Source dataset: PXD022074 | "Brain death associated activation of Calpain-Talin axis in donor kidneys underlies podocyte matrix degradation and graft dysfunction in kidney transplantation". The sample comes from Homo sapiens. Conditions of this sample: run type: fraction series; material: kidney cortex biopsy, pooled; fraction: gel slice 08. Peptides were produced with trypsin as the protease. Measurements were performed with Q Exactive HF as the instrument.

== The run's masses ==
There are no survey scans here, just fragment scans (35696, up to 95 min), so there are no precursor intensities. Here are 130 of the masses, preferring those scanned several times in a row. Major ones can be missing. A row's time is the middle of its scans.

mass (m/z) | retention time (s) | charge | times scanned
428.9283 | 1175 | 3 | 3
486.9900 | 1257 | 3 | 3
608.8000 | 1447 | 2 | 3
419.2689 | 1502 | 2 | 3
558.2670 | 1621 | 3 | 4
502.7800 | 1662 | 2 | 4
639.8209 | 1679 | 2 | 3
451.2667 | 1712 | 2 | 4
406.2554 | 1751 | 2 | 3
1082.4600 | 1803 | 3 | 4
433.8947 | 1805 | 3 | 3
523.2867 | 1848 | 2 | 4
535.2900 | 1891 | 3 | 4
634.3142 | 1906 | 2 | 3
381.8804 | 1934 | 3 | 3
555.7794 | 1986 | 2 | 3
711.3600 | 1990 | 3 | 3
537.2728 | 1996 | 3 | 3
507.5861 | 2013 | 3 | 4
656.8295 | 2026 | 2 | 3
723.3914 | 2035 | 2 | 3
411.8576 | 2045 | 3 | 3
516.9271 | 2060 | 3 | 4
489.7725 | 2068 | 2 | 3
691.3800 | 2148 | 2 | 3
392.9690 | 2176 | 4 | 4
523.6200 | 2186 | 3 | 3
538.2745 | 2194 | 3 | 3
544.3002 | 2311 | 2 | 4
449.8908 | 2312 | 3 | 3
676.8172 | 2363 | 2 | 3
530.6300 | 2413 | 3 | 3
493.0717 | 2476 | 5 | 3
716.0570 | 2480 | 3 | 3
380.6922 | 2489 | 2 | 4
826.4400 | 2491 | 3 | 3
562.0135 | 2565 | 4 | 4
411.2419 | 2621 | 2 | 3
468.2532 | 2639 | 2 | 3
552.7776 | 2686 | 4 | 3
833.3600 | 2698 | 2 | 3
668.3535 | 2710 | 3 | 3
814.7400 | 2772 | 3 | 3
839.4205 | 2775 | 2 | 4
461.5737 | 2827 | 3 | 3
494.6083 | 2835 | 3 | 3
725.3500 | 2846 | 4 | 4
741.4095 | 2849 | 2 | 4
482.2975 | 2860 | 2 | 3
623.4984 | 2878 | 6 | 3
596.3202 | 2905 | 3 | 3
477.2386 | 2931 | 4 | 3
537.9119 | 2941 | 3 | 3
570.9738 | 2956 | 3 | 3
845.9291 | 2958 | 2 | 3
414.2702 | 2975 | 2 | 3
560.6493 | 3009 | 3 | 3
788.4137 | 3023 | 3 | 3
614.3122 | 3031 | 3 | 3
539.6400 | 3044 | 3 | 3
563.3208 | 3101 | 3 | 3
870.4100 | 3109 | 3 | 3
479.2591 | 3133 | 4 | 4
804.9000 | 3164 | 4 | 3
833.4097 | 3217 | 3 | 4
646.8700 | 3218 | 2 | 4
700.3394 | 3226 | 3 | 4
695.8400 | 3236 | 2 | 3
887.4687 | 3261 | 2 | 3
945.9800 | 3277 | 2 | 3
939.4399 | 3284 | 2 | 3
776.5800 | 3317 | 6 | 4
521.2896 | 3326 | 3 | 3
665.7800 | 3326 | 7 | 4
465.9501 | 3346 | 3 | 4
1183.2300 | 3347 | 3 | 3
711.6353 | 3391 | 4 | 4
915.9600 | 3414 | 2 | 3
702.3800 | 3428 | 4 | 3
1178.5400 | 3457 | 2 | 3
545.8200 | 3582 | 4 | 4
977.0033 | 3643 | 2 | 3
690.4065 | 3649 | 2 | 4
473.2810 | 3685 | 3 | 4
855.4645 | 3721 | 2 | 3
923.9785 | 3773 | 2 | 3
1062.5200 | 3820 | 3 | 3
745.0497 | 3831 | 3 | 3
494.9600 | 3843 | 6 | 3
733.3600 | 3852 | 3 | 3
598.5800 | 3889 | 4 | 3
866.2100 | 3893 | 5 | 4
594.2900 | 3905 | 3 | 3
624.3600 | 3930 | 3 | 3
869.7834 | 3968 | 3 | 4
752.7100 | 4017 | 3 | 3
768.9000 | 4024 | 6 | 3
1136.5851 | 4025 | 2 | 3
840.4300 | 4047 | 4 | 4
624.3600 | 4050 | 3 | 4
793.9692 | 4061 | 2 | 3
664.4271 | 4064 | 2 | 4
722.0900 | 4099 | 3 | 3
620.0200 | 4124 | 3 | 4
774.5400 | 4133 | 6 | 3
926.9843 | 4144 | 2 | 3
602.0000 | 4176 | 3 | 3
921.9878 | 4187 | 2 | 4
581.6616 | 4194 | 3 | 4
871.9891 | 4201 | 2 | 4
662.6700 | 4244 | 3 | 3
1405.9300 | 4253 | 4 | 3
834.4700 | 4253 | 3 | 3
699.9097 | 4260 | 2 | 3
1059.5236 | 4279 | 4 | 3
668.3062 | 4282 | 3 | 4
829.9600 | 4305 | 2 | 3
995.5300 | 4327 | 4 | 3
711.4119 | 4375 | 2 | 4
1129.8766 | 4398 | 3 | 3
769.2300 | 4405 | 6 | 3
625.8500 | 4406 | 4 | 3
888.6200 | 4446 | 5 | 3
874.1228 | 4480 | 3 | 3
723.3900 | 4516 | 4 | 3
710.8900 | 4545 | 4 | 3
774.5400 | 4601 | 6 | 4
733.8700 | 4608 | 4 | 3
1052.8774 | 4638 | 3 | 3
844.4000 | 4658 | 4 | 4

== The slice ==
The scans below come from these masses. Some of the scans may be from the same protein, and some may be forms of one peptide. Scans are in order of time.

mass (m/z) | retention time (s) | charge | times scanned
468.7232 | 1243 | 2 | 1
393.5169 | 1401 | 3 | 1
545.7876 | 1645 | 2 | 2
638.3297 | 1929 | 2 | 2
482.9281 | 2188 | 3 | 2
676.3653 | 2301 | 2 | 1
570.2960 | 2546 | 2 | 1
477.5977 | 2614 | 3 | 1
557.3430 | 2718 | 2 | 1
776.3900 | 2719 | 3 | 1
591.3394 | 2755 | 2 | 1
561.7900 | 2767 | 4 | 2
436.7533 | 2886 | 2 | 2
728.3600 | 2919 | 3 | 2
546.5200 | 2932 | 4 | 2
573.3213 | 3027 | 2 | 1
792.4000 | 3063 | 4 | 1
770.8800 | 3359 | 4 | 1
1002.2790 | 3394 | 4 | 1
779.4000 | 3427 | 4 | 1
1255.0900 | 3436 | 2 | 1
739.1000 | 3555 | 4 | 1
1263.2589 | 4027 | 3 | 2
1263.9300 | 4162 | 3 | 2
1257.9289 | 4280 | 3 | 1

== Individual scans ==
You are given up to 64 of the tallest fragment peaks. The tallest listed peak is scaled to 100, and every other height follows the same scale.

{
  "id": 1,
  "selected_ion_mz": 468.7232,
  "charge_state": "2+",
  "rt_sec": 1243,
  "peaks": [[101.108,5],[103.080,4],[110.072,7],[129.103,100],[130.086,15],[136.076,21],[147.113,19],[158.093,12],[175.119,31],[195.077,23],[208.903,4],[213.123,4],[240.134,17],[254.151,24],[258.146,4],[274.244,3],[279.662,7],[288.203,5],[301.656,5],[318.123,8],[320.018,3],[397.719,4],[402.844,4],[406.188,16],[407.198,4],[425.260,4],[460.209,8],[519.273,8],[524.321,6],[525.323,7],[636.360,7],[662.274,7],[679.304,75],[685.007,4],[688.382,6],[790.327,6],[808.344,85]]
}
Fragment matches:
  175.12 y1 +R
  406.19 y3 +AC[Carbamidomethyl]
  519.27 y4 +L
  679.30 y5 +C[Carbamidomethyl]
  808.34 y6 +E
  258.15 b2 +KE
  301.66 b5 2+ +C[Carbamidomethyl]LA
  158.09 y1-NH3
  318.12 y2-NH3
  662.27 y5-NH3
  240.13 b2-H2O
  101.11 a1
  460.21 prec-NH3 2+
Peptide: KEC[Carbamidomethyl]LAC[Carbamidomethyl]R (99%)
From: Sarcosine dehydrogenase, mitochondrial (SARDH, Q9UL12)

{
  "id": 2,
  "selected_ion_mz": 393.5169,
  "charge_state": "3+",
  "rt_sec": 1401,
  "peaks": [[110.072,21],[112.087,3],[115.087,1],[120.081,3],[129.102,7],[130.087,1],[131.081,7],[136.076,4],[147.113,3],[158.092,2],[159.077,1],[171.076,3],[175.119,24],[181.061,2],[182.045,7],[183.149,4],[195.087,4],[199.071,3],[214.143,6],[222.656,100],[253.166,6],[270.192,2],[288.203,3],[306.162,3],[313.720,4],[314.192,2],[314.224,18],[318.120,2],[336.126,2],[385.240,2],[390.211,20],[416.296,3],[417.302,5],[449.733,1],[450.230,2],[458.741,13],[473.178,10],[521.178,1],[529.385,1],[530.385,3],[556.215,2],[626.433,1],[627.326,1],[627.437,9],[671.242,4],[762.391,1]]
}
Fragment matches:
  175.12 y1 +R
  222.66 y3 2+ +IR
  390.21 y6 2+ +GYD
  458.74 y7 2+ +H
  306.16 y7 3+
  158.09 y1-NH3
  314.19 y2-NH3
  214.14 y3-NH3 2+
  762.39 y6-NH3
  449.73 y7-H2O 2+
  450.23 y7-NH3 2+
  199.07 b2-CH4SO
  556.22 b5-CH4SO
  671.24 b6-CH4SO
  195.09 internal HG
  270.19 internal IR
  473.18 internal HGYD
  110.07 imm H
  112.09 imm R-NH3
  136.08 imm Y
Peptide: DM[Oxidation]HGYDIRR (95%)
From: Sarcosine dehydrogenase, mitochondrial (SARDH, Q9UL12)

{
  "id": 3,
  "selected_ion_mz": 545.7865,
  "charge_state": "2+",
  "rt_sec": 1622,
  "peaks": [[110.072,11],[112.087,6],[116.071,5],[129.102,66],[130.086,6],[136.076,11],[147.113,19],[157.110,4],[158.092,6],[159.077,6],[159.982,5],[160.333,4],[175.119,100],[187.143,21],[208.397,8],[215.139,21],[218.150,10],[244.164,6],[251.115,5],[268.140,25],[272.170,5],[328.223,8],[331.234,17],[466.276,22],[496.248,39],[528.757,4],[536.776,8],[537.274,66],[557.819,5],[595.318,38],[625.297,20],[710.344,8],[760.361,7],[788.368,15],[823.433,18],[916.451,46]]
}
Fragment matches:
  175.12 y1 +R
  466.28 y3 +YK
  595.32 y4 +E
  710.34 y5 +D
  823.43 y6 +L
  268.14 b2 +[Gln->pyro-Glu]-QR
  496.25 b4 +LD
  625.30 b5 +E
  788.37 b6 +Y
  916.45 b7 +K
  157.11 y1-H2O
  158.09 y1-NH3
  251.12 b2-NH3
  760.36 a6
  536.78 prec-H2O 2+
  537.27 prec-NH3 2+
  112.09 imm R-NH3
  136.08 imm Y
Peptide: [Gln->pyro-Glu]-QRLDEYKR (99%)
From: Sarcosine dehydrogenase, mitochondrial (SARDH, Q9UL12)

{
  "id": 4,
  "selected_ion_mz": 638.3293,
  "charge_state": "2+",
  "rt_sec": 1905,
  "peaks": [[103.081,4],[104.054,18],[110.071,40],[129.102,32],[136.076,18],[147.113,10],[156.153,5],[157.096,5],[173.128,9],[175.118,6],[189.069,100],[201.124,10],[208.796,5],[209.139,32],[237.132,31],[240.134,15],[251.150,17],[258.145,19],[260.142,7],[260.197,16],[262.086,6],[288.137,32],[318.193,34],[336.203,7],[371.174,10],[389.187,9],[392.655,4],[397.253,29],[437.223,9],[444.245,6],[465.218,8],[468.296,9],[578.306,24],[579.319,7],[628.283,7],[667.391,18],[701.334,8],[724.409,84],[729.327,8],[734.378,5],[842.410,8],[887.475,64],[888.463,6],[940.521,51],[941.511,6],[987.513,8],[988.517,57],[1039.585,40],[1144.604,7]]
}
Fragment matches:
  147.11 y1 +K
  260.20 y2 +L
  397.25 y3 +H
  468.30 y4 +A
  667.39 y6 +AQ
  724.41 y7 +G
  887.48 y8 +Y
  444.25 y8 2+
  988.52 y9 +T
  1144.60 y11 +GV
  189.07 b2 +MG
  288.14 b3 +V
  389.19 b4 +T
  129.10 y1-H2O
  579.32 y5-NH3
  371.17 b4-H2O
  260.14 a3
  157.10 internal GV
  173.13 internal VT-CO
  201.12 internal VT
  240.13 internal GVT-H2O
  251.15 internal HL
  258.15 internal GVT
  104.05 imm M
  110.07 imm H
  136.08 imm Y
Peptide: MGVTYGAQAHLK (99%)
From: Sarcosine dehydrogenase, mitochondrial (SARDH, Q9UL12)

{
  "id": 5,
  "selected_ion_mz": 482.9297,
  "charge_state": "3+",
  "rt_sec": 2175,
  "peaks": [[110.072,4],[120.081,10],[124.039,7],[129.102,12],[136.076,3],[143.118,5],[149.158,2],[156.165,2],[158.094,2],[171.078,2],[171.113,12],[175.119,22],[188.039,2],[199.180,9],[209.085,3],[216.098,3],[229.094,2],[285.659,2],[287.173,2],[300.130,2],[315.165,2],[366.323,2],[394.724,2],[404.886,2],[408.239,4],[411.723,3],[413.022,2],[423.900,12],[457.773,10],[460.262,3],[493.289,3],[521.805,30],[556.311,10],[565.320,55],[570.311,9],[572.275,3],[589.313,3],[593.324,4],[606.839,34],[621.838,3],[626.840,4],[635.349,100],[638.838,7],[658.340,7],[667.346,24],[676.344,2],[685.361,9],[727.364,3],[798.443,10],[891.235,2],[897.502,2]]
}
Fragment matches:
  175.12 y1 +R
  460.26 y3 +RE
  589.31 y4 +E
  408.24 y6 2+ +LL
  457.77 y7 2+ +V
  493.29 y8 2+ +A
  521.81 y9 2+ +G
  565.32 y10 2+ +S
  638.84 y11 2+ +M[Oxidation]
  667.35 y12 2+ +G
  171.11 b2 +LG
  158.09 y1-NH3
  572.28 y4-NH3
  685.36 y5-NH3
  798.44 y6-NH3
  897.50 y7-NH3
  556.31 y10-H2O 2+
  606.84 y11-CH4SO 2+
  635.35 y12-CH4SO 2+
  658.34 y12-H2O 2+
  143.12 a2
  216.10 internal SGA
  315.17 internal SGAV
Peptide: LGM[Oxidation]SGAVLLERER (99%)
From: Sarcosine dehydrogenase, mitochondrial (SARDH, Q9UL12)

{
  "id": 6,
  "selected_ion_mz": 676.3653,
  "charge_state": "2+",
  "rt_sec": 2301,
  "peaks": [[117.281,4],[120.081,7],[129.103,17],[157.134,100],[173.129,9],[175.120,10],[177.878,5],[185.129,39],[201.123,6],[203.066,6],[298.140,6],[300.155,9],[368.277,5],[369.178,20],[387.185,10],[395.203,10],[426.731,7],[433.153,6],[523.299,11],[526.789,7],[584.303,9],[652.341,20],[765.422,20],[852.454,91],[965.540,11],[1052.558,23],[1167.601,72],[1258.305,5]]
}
Fragment matches:
  175.12 y1 +R
  395.20 y3 +GY
  523.30 y4 +K
  652.34 y5 +E
  765.42 y6 +I
  852.45 y7 +S
  426.73 y7 2+
  965.54 y8 +L
  1052.56 y9 +S
  526.79 y9 2+
  1167.60 y10 +D
  584.30 y10 2+
  185.13 b2 +AI
  300.16 b3 +D
  387.19 b4 +S
  369.18 b4-H2O
  157.13 a2
  173.13 internal SL-CO
  201.12 internal SL
  203.07 internal DS
Peptide: AIDSLSIEKGYR (99%)
From: Sarcosine dehydrogenase, mitochondrial (SARDH, Q9UL12)

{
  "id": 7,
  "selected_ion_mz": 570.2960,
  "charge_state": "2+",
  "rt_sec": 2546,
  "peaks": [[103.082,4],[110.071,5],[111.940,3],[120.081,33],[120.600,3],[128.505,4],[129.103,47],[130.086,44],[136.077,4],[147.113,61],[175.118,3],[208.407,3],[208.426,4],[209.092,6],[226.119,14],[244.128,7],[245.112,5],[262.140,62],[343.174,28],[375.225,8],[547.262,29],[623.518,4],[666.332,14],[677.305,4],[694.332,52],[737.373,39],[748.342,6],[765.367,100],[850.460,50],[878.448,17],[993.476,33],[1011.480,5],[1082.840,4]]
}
Fragment matches:
  147.11 y1 +K
  262.14 y2 +D
  375.23 y3 +I
  343.17 b3 +RAD
  547.26 b5 +FG
  694.33 b6 +F
  765.37 b7 +A
  878.45 b8 +I
  993.48 b9 +D
  129.10 y1-H2O
  130.09 y1-NH3
  244.13 y2-H2O
  245.11 y2-NH3
  677.31 b6-NH3
  748.34 b7-NH3
  666.33 a6
  737.37 a7
  850.46 a8
  120.08 imm F
Peptide: RADFGFAIDK (99%)
From: Sarcosine dehydrogenase, mitochondrial (SARDH, Q9UL12)

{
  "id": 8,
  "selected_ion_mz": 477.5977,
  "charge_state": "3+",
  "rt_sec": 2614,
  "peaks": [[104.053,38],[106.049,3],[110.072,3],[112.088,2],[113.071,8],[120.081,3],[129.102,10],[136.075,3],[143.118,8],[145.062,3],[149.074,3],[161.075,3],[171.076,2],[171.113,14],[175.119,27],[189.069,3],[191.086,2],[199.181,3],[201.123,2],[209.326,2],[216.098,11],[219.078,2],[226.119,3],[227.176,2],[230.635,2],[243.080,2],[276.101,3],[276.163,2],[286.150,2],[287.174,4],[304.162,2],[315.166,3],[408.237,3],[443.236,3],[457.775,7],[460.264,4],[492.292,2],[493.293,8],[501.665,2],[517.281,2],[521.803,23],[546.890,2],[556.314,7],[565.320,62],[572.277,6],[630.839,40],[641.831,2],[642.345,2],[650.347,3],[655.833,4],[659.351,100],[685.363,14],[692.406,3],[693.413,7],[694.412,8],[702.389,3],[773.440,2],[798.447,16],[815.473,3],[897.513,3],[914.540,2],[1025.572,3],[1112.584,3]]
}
Against scan 5, the neutral mass is about 16.00 Da lighter. The peaks in common include that scan's b2, y1, y3, y6 2+, y7 2+, y8 2+, y9 2+ and y10 2+. Moved by the same mass, divided by the ion's charge: that scan's y11 2+ to 630.84, y12 2+ to 659.35.
Fragment matches:
  175.12 y1 +R
  304.16 y2 +E
  460.26 y3 +R
  230.64 y3 2+
  702.39 y5 +LE
  815.47 y6 +L
  408.24 y6 2+
  914.54 y7 +V
  457.78 y7 2+
  493.29 y8 2+ +A
  521.80 y9 2+ +G
  565.32 y10 2+ +S
  630.84 y11 2+ +M
  659.35 y12 2+ +G
  171.11 b2 +LG
  286.15 y2-H2O
  443.24 y3-NH3
  572.28 y4-NH3
  685.36 y5-NH3
  798.45 y6-NH3
  897.51 y7-NH3
  1025.57 y9-NH3
  556.31 y10-H2O 2+
  650.35 y12-H2O 2+
  143.12 a2
  145.06 internal SG
  161.08 internal GM-CO
  189.07 internal GM
  191.09 internal MS-CO
  199.18 internal LL-CO
  216.10 internal SGA
  219.08 internal MS
  227.18 internal LL
  276.10 internal GMS
  315.17 internal SGAV
  104.05 imm M
  112.09 imm R-NH3
Peptide: LGMSGAVLLERER (99%)
From: Sarcosine dehydrogenase, mitochondrial (SARDH, Q9UL12)

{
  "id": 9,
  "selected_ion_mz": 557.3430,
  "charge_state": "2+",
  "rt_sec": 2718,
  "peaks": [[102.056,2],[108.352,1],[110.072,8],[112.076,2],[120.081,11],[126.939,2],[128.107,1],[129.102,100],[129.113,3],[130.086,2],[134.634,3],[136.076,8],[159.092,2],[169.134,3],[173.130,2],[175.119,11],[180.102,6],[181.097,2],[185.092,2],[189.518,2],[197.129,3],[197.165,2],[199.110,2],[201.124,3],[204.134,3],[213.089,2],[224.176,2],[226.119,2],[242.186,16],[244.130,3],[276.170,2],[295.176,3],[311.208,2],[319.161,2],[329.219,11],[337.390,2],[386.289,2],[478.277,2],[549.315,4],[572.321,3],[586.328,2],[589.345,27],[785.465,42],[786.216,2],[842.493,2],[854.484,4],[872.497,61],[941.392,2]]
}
Fragment matches:
  175.12 y1 +R
  589.35 y5
  295.18 y5 2+
  785.47 y7 +PV
  872.50 y8 +S
  242.19 b2 +LK
  329.22 b3 +S
  572.32 y5-NH3
  854.48 y8-H2O
  224.18 b2-H2O
  311.21 b3-H2O
  169.13 internal PV-CO
  185.09 internal SP
  197.13 internal PV
  120.08 imm F
  129.11 imm R
Peptide: LKSPVPFLGR (90%)
From: Sarcosine dehydrogenase, mitochondrial (SARDH, Q9UL12)

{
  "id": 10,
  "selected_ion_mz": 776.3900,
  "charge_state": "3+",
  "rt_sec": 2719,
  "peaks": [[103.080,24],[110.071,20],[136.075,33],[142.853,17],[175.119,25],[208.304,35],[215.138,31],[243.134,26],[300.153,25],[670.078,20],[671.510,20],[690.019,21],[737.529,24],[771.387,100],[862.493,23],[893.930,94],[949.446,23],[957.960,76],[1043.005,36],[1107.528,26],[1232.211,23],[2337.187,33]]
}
Fragment matches:
  175.12 y1 +R
  771.39 y13 2+
  893.93 y15 2+ +NM
  957.96 y16 2+ +Q
  1043.01 y18 2+ +GI
  1107.53 y19 2+ +E
  243.13 b2 +IE
  300.15 b3 +G
  949.45 y16-NH3 2+
  215.14 a2
  110.07 imm H
  136.08 imm Y
Peptide: IEGIQNMPNVRDHDASVYLR (90%)
From: Sarcosine dehydrogenase, mitochondrial (SARDH, Q9UL12)

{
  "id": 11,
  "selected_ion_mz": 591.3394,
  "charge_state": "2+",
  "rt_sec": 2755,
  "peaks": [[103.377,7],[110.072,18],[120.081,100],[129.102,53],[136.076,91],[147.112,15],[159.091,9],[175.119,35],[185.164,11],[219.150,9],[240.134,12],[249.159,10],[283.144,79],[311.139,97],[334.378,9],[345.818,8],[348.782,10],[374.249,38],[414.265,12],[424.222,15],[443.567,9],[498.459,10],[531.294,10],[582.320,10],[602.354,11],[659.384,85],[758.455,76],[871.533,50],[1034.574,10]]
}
Fragment matches:
  147.11 y1 +K
  374.25 y3 +AR
  602.35 y5 +LD
  659.38 y6 +G
  758.46 y7 +V
  871.53 y8 +L
  311.14 b2 +FY
  424.22 b3 +L
  129.10 y1-H2O
  283.14 a2
  120.08 imm F
  136.08 imm Y
Peptide: FYLVGLDARK (99%)
From: Sarcosine dehydrogenase, mitochondrial (SARDH, Q9UL12)

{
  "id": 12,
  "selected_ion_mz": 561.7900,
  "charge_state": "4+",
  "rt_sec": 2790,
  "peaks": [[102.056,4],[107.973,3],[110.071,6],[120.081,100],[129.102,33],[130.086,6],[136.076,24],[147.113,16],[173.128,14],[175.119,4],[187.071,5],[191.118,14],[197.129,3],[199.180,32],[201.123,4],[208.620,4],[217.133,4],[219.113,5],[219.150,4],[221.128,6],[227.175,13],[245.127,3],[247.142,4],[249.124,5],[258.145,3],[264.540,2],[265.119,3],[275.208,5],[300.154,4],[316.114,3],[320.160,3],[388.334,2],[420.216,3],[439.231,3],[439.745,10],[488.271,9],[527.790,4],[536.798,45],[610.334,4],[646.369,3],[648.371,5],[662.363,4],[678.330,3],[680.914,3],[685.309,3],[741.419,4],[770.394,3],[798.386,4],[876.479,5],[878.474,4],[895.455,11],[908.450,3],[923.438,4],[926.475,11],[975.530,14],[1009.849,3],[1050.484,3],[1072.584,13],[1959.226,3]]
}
Fragment matches:
  147.11 y1 +K
  275.21 y2 +K
  741.42 y6
  878.47 y7 +H
  439.75 y7 2+
  975.53 y8 +P
  488.27 y8 2+
  1072.58 y9 +P
  536.80 y9 2+
  610.33 y10 2+ +F
  227.18 b2 +LL
  129.10 y1-H2O
  130.09 y1-NH3
  527.79 y9-H2O 2+
  199.18 a2
  187.07 internal AD
  191.12 internal FA-CO
  217.13 internal FP-CO
  219.11 internal FA
  221.13 internal TF-CO
  245.13 internal FP
  249.12 internal TF
  265.12 internal YT
  300.15 internal LAD
  316.11 internal ADE
  320.16 internal TFA
  102.06 imm E
  110.07 imm H
  120.08 imm F
  136.08 imm Y
Peptide: LLADEYTFAFPPHHDTIKK as its M+1 isotope (90%)
From: Sarcosine dehydrogenase, mitochondrial (SARDH, Q9UL12)

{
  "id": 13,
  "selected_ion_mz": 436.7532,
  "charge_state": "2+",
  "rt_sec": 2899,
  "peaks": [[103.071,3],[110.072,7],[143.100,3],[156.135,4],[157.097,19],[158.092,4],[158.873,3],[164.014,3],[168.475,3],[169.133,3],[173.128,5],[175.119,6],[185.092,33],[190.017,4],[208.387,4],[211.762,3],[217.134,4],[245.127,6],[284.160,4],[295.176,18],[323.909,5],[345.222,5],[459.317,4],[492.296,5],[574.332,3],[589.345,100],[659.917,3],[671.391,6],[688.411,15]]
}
Against scan 9, this peptide measures about 241.18 Da lighter. The peaks in common include scan 9's y1, y5 and y5 2+.
Fragment matches:
  175.12 y1 +R
  345.22 y3 +LG
  492.30 y4 +F
  589.35 y5 +P
  295.18 y5 2+
  688.41 y6 +V
  185.09 b2 +SP
  284.16 b3 +V
  158.09 y1-NH3
  671.39 y6-NH3
  157.10 a2
  217.13 internal PF-CO
  245.13 internal PF
Peptide: SPVPFLGR (99%)
From: Sarcosine dehydrogenase, mitochondrial (SARDH, Q9UL12)

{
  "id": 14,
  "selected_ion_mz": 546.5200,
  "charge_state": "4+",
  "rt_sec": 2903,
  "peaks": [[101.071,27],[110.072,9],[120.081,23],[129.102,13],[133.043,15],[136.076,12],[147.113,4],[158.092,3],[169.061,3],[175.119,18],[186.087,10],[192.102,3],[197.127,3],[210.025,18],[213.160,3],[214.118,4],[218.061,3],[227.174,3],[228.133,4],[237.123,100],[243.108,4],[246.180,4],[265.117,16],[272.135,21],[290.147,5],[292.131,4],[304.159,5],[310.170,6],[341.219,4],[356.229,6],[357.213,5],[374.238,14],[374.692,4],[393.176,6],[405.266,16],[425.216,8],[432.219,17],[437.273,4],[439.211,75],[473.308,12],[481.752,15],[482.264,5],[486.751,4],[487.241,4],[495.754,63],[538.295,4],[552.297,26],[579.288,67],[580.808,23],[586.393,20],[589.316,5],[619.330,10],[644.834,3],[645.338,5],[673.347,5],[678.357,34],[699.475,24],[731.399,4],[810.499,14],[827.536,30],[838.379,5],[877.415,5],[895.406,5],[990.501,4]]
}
Fragment matches:
  175.12 y1 +R
  304.16 y2 +E
  432.22 y3 +Q
  579.29 y4 +F
  290.15 y4 2+
  678.36 y5 +V
  838.38 y6 +C[Carbamidomethyl]
  895.41 y7 +G
  272.14 b2 +RD
  619.33 b5 +PLH
  310.17 b5 2+
  374.69 b6 2+ +E
  877.42 b7 +E
  439.21 b7 2+
  990.50 b8 +L
  495.75 b8 2+
  552.30 b9 2+ +L
  580.81 b10 2+ +G
  644.83 b11 2+ +Q
  673.35 b12 2+ +G
  158.09 y1-NH3
  486.75 b8-H2O 2+
  487.24 b8-NH3 2+
  186.09 internal GQ
  218.06 internal GC[Carbamidomethyl]
  227.17 internal LL
  243.11 internal GQG
  101.07 imm Q
  110.07 imm H
  120.08 imm F
  133.04 imm C(cam)
Peptide: RDPLHEELLGQGC[Carbamidomethyl]VFQER (99%)
From: Sarcosine dehydrogenase, mitochondrial (SARDH, Q9UL12)
Probable co-eluting peptide: TYQLLVQVK, 2+, precursor 546.33. Ions: y1 147.11, y2 246.18, b2 265.12, y3 374.24, b3 393.18, y4 473.31, y5 586.39, y6 699.48, y7 827.54

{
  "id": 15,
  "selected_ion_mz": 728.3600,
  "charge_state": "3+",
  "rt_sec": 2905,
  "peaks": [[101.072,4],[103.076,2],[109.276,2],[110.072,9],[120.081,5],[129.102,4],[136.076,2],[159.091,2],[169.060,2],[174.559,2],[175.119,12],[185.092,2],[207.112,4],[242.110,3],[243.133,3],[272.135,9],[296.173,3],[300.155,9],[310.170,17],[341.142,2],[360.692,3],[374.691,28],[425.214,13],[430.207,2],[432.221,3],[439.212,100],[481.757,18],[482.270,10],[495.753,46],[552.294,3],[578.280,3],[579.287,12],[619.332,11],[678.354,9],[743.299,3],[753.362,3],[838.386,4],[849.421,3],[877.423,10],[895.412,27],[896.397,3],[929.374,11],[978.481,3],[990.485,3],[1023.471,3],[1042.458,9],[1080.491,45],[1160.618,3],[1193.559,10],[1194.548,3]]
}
The same neutral mass as scan 14, at another charge and at about the same time. The peaks in common include scan 14's b8 2+, b9 2+, y1, y3, y4, y5, y6 and y7.
Fragment matches:
  175.12 y1 +R
  432.22 y3 +QE
  579.29 y4 +F
  678.35 y5 +V
  838.39 y6 +C[Carbamidomethyl]
  895.41 y7 +G
  1023.47 y8 +Q
  1080.49 y9 +G
  1193.56 y10 +L
  272.14 b2 +RD
  482.27 b4 +PL
  619.33 b5 +H
  310.17 b5 2+
  374.69 b6 2+ +E
  877.42 b7 +E
  439.21 b7 2+
  990.49 b8 +L
  495.75 b8 2+
  552.29 b9 2+ +L
  1160.62 b10 +G
  753.36 b13 2+ +QGC[Carbamidomethyl]
  430.21 b7-H2O 2+
  849.42 a7
  243.13 internal EL
  101.07 imm Q
  110.07 imm H
  120.08 imm F
Peptide: RDPLHEELLGQGC[Carbamidomethyl]VFQER (99%)
From: Sarcosine dehydrogenase, mitochondrial (SARDH, Q9UL12)

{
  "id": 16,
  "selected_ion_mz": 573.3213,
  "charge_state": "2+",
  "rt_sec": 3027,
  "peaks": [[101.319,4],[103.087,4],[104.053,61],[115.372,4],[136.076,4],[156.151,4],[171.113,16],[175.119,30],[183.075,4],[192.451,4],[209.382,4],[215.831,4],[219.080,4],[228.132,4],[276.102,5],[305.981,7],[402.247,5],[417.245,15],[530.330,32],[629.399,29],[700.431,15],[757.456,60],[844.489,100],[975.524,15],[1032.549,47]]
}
Compared with scan 8, this peptide measures about 285.14 Da lighter. Shared peaks include scan 8's b2 and y1. Moved by the same mass: scan 8's y5 to 417.25 (y3 here), y6 to 530.33 (y4 here), y7 to 629.40 (y5 here).
Fragment matches:
  175.12 y1 +R
  417.25 y3 +LE
  530.33 y4 +L
  629.40 y5 +V
  700.43 y6 +A
  757.46 y7 +G
  844.49 y8 +S
  975.52 y9 +M
  1032.55 y10 +G
  171.11 b2 +LG
  219.08 internal MS
  276.10 internal GMS
  104.05 imm M
Peptide: LGMSGAVLLER (99%)
From: Sarcosine dehydrogenase, mitochondrial (SARDH, Q9UL12)

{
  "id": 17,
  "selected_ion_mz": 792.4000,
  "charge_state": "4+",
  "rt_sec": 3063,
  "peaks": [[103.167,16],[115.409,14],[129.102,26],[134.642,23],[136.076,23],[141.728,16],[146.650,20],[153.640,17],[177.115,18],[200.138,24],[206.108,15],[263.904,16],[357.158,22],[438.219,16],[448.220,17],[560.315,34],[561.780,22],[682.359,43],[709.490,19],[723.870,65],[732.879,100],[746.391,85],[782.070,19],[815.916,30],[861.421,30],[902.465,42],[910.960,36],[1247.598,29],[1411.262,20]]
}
Fragment matches:
  560.32 y6
  746.39 y7 +W
  1247.60 y12
  561.78 b11 2+
  682.36 b13 2+ +IQ
  732.88 b14 2+ +T
  861.42 b16 2+ +PC[Carbamidomethyl]
  910.96 b17 2+ +V
  723.87 b14-H2O 2+
  357.16 internal PC[Carbamidomethyl]V
Peptide: RVAGVETQHGSIQTPC[Carbamidomethyl]VVNC[Carbamidomethyl]AGVWASAVGR (90%)
From: Sarcosine dehydrogenase, mitochondrial (SARDH, Q9UL12)

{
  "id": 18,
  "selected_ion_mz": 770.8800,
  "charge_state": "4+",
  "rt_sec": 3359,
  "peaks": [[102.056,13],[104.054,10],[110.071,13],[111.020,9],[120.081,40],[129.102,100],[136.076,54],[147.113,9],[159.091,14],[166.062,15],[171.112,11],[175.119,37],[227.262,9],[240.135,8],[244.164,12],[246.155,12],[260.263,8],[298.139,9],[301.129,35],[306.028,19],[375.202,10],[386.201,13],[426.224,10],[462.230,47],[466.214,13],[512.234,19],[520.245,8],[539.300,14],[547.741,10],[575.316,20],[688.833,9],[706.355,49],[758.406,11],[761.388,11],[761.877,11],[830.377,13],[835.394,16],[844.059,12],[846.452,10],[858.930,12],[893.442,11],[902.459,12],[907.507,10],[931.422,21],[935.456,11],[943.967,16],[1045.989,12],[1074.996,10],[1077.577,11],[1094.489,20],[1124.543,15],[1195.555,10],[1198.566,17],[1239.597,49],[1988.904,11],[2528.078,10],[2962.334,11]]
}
Fragment matches:
  175.12 y1 +R
  426.22 y3 +NH
  539.30 y4 +L
  830.38 y6 +C[Carbamidomethyl]M
  931.42 y7 +T
  466.21 y7 2+
  1094.49 y8 +Y
  547.74 y8 2+
  1124.54 y20 2+
  386.20 b4
  893.44 b17 2+
  943.97 b18 2+ +T
  935.46 b18-NH3 2+
  104.05 imm M
  110.07 imm H
  120.08 imm F
  136.08 imm Y
  159.09 imm W
Peptide: KAADWLFSADVSRPPGSTVYTC[Carbamidomethyl]MLNHR as its M+1 isotope (90%)
From: Sarcosine dehydrogenase, mitochondrial (SARDH, Q9UL12)

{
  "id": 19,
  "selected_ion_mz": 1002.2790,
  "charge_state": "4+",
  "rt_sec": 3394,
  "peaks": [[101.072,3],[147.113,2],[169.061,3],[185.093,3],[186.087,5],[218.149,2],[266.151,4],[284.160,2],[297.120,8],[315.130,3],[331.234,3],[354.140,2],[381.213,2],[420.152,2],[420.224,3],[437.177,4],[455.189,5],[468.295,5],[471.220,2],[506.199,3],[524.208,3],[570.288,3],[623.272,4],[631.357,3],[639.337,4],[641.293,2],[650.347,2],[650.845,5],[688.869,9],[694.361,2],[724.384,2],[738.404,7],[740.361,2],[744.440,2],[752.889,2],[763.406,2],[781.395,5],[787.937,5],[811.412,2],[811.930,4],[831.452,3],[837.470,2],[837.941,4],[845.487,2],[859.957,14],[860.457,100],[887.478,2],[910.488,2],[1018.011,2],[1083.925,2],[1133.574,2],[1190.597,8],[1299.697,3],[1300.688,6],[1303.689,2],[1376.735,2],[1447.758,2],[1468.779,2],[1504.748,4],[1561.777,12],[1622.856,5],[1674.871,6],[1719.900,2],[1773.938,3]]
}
Fragment matches:
  147.11 y1 +K
  218.15 y2 +A
  331.23 y3 +L
  468.30 y4 +H
  631.36 y5 +Y
  744.44 y6 +L
  845.49 y7 +T
  1133.57 y9 +C[Carbamidomethyl]Q
  1190.60 y10 +G
  1303.69 y11 +L
  1447.76 y13 +GS
  724.38 y13 2+
  1504.75 y14 +G
  752.89 y14 2+
  1561.78 y15 +G
  781.40 y15 2+
  1674.87 y16 +I
  837.94 y16 2+
  1773.94 y17 +V
  887.48 y17 2+
  315.13 b3 +EGQ
  1018.01 b21 2+
  169.06 b2-H2O
  297.12 b3-H2O
  354.14 b4-H2O
  455.19 b5-H2O
  641.29 b7-H2O
  740.36 b8-H2O
  1299.70 b28-H2O 2+
  471.22 internal PSTAN
  570.29 internal PSTANV
  101.07 imm Q
Peptide: EGQGTSVVAQGPSRPLPSTANVVVIGGGSLGC[Carbamidomethyl]QTLYHLAK (90%)
From: Sarcosine dehydrogenase, mitochondrial (SARDH, Q9UL12)

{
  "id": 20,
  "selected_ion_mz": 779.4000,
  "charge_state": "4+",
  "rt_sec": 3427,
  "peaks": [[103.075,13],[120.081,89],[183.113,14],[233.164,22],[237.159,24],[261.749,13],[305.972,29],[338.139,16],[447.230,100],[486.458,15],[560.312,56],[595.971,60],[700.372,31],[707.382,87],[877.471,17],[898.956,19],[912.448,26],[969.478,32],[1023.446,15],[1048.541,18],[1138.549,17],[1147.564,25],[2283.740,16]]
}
Fragment matches:
  447.23 y4
  560.31 y5 +I
  707.38 y6 +F
  1048.54 y10
  912.45 b16 2+
  1138.55 b21-NH3 2+
  120.08 imm F
Peptide: VVSRELEEETGLHTGWIQNGGLFIASNR as its M+2 isotope (45%); alternatively VVSRELEEETGLHTGWIQ[Deamidated]NGGLFIASNR as its M+1 isotope (10%); alternatively VVSRELEEETGLHTGWIQN[Deamidated]GGLFIASNR as its M+1 isotope (5%)
Either deamidation, or the instrument picked a heavier isotope.
From: Sarcosine dehydrogenase, mitochondrial (SARDH, Q9UL12), if the peptide is right

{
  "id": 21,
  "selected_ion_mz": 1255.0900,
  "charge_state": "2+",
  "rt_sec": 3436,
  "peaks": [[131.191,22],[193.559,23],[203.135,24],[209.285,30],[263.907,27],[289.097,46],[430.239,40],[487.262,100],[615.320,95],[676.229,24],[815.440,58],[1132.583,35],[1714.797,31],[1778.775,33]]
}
Fragment matches:
  430.24 y4
  487.26 y5 +G
  615.32 y6 +Q
  815.44 y8 +SI
  1132.58 y11 +GM[Oxidation]I
  289.10 internal QC[Carbamidomethyl]
Peptide: SQC[Carbamidomethyl]QLIDSSEDLGM[Oxidation]ISIQGPASR as its M+1 isotope (55%)
From: Sarcosine dehydrogenase, mitochondrial (SARDH, Q9UL12), if the peptide is right

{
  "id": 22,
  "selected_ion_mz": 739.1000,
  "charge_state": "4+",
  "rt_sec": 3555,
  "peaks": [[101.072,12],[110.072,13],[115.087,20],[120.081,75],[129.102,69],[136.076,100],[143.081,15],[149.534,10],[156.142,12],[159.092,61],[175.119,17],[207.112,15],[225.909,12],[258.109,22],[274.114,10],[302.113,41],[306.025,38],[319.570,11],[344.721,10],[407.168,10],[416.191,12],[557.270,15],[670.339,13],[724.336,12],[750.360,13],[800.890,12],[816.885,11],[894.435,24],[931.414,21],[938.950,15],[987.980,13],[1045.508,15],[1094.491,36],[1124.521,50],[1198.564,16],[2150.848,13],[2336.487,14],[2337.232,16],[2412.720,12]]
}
Fragment matches:
  175.12 y1 +R
  670.34 y5
  931.41 y7 +TC[Carbamidomethyl]
  1094.49 y8 +Y
  816.89 y14 2+
  987.98 y17 2+ +VSR
  1045.51 y18 2+ +D
  1124.52 y20 2+ +SA
  143.08 b2 +AA
  258.11 b3 +D
  557.27 b5 +WL
  115.09 a2
  302.11 internal DW
  110.07 imm H
  120.08 imm F
  136.08 imm Y
  159.09 imm W
Peptide: AADWLFSADVSRPPGSTVYTC[Carbamidomethyl]MLNHR as its M+2 isotope (90%)
From: Sarcosine dehydrogenase, mitochondrial (SARDH, Q9UL12)

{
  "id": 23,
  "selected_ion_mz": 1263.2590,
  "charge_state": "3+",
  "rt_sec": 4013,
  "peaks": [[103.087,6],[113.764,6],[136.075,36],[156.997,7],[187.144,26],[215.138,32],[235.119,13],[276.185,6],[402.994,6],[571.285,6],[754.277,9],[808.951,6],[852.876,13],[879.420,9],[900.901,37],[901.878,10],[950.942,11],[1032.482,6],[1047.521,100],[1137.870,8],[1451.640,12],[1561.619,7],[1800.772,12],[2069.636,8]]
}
Fragment matches:
  879.42 y8
  1047.52 y10 +PA
  1451.64 y14
  1800.77 y17 +PHD
  900.90 y17 2+
  215.14 b2 +TL
  187.14 a2
  235.12 internal PH
  571.29 internal PLM[Oxidation]NV
  136.08 imm Y
Peptide: TLYPLM[Oxidation]NVDDLYGTLYVPHDGTMDPAGTC[Carbamidomethyl]TTLAR (60%)
From: Sarcosine dehydrogenase, mitochondrial (SARDH, Q9UL12), if the peptide is right

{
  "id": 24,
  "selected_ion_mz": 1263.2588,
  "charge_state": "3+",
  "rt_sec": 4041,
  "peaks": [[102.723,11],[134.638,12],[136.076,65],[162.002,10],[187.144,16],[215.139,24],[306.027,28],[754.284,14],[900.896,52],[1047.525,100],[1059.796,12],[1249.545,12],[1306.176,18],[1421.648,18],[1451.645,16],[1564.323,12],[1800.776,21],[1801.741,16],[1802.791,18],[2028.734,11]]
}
Fragment matches:
  1047.53 y10
  1451.65 y14
  1800.78 y17 +PHD
  900.90 y17 2+
  215.14 b2 +TL
  187.14 a2
  136.08 imm Y
Peptide: TLYPLM[Oxidation]NVDDLYGTLYVPHDGTMDPAGTC[Carbamidomethyl]TTLAR (60%)
From: Sarcosine dehydrogenase, mitochondrial (SARDH, Q9UL12), if the peptide is right

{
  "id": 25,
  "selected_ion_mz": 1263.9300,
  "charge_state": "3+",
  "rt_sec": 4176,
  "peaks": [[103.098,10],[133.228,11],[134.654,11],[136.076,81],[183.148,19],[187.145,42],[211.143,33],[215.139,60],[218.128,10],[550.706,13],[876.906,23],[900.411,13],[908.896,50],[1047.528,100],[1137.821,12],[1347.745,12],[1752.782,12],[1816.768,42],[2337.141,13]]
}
Fragment matches:
  1816.77 y17
  908.90 y17 2+
  215.14 b2 +TL
  1047.53 b9
  876.91 y17-CH4SO 2+
  187.15 a2
  183.15 internal PL-CO
  211.14 internal PL
  136.08 imm Y
Peptide: TLYPLMNVDDLYGTLYVPHDGTM[Oxidation]DPAGTC[Carbamidomethyl]TTLAR as its M+2 isotope (45%); alternatively TLYPLMN[Deamidated]VDDLYGTLYVPHDGTM[Oxidation]DPAGTC[Carbamidomethyl]TTLAR as its M+1 isotope (5%); alternatively TLYPLMNVDDLYGTLYVP[Oxidation]HDGTMDPAGTC[Carbamidomethyl]TTLAR as its M+2 isotope (5%)
From: Sarcosine dehydrogenase, mitochondrial (SARDH, Q9UL12), if the peptide is right

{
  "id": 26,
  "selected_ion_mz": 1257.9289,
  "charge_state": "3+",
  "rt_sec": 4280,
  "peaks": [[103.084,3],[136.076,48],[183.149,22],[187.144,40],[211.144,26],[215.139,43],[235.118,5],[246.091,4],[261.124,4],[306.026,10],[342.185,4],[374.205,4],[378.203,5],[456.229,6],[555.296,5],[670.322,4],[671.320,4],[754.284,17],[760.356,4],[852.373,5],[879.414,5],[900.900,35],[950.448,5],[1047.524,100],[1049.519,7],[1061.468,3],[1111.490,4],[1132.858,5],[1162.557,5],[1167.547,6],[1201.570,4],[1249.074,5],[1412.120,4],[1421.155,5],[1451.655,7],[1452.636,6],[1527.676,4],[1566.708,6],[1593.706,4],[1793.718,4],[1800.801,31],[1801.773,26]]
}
Fragment matches:
  1451.66 y14
  1566.71 y15 +D
  852.37 y16 2+ +H
  1800.80 y17 +P
  900.90 y17 2+
  950.45 y18 2+ +V
  1167.55 y22 2+
  1249.07 y23 2+ +Y
  215.14 b2 +TL
  378.20 b3 +Y
  1047.52 b9
  1162.56 b10 +D
  1412.12 y26-NH3 2+
  187.14 a2
  183.15 internal PL-CO
  211.14 internal PL
  235.12 internal PH
  246.09 internal MN
  261.12 internal YP
  342.19 internal PLM
  374.21 internal LYP
  456.23 internal PLMN
  555.30 internal PLMNV
  670.32 internal PLMNVD
  136.08 imm Y
Peptide: TLYPLMNVDDLYGTLYVPHDGTMDPAGTC[Carbamidomethyl]TTLAR (90%)
From: Sarcosine dehydrogenase, mitochondrial (SARDH, Q9UL12)

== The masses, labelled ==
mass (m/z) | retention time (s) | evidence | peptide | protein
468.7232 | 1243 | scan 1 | KEC[Carbamidomethyl]LAC[Carbamidomethyl]R | SARDH
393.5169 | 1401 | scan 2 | DM[Oxidation]HGYDIRR | SARDH
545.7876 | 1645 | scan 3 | [Gln->pyro-Glu]-QRLDEYKR | SARDH
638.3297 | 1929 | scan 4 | MGVTYGAQAHLK | SARDH
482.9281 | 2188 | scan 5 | LGM[Oxidation]SGAVLLERER | SARDH
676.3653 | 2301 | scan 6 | AIDSLSIEKGYR | SARDH
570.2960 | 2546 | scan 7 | RADFGFAIDK | SARDH
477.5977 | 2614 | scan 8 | LGMSGAVLLERER | SARDH
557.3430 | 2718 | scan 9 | LKSPVPFLGR | SARDH
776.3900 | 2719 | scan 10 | IEGIQNMPNVRDHDASVYLR | SARDH
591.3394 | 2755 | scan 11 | FYLVGLDARK | SARDH
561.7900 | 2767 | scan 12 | LLADEYTFAFPPHHDTIKK as its M+1 isotope | SARDH
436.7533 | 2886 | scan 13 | SPVPFLGR | SARDH
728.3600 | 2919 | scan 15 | RDPLHEELLGQGC[Carbamidomethyl]VFQER | SARDH
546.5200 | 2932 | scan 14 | RDPLHEELLGQGC[Carbamidomethyl]VFQER | SARDH
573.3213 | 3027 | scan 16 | LGMSGAVLLER | SARDH
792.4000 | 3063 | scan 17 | RVAGVETQHGSIQTPC[Carbamidomethyl]VVNC[Carbamidomethyl]AGVWASAVGR | SARDH
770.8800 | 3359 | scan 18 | KAADWLFSADVSRPPGSTVYTC[Carbamidomethyl]MLNHR as its M+1 isotope | SARDH
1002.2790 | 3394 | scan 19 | EGQGTSVVAQGPSRPLPSTANVVVIGGGSLGC[Carbamidomethyl]QTLYHLAK | SARDH
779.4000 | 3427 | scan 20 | VVSRELEEETGLHTGWIQNGGLFIASNR as its M+2 isotope (only a guess) | SARDH, if the peptide is right
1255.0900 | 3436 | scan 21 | SQC[Carbamidomethyl]QLIDSSEDLGM[Oxidation]ISIQGPASR as its M+1 isotope (uncertain) | SARDH, if the peptide is right
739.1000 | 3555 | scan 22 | AADWLFSADVSRPPGSTVYTC[Carbamidomethyl]MLNHR as its M+2 isotope | SARDH
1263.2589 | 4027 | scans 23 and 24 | TLYPLM[Oxidation]NVDDLYGTLYVPHDGTMDPAGTC[Carbamidomethyl]TTLAR (uncertain) | SARDH, if the peptide is right
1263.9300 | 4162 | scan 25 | TLYPLMNVDDLYGTLYVPHDGTM[Oxidation]DPAGTC[Carbamidomethyl]TTLAR as its M+2 isotope (only a guess) | SARDH, if the peptide is right
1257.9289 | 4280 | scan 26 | TLYPLMNVDDLYGTLYVPHDGTMDPAGTC[Carbamidomethyl]TTLAR | SARDH

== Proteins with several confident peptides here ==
- Scans 1, 2, 3, 4, 5, 6, 7, 8, 9, 10, 11, 12, 13, 14, 15, 16, 17, 18, 19, 22 and 26: 19 peptides of Sarcosine dehydrogenase, mitochondrial (SARDH, Q9UL12). These scans cover residues 48-100, 160-167, 189-222, 251-280, 301-320, 436-444, 485-502, 541-565, 579-614, 767-778, 801-810, 854-863 and 893-904 of its 918 residues. Scans 20, 21, 23, 24 and 25 may belong here too.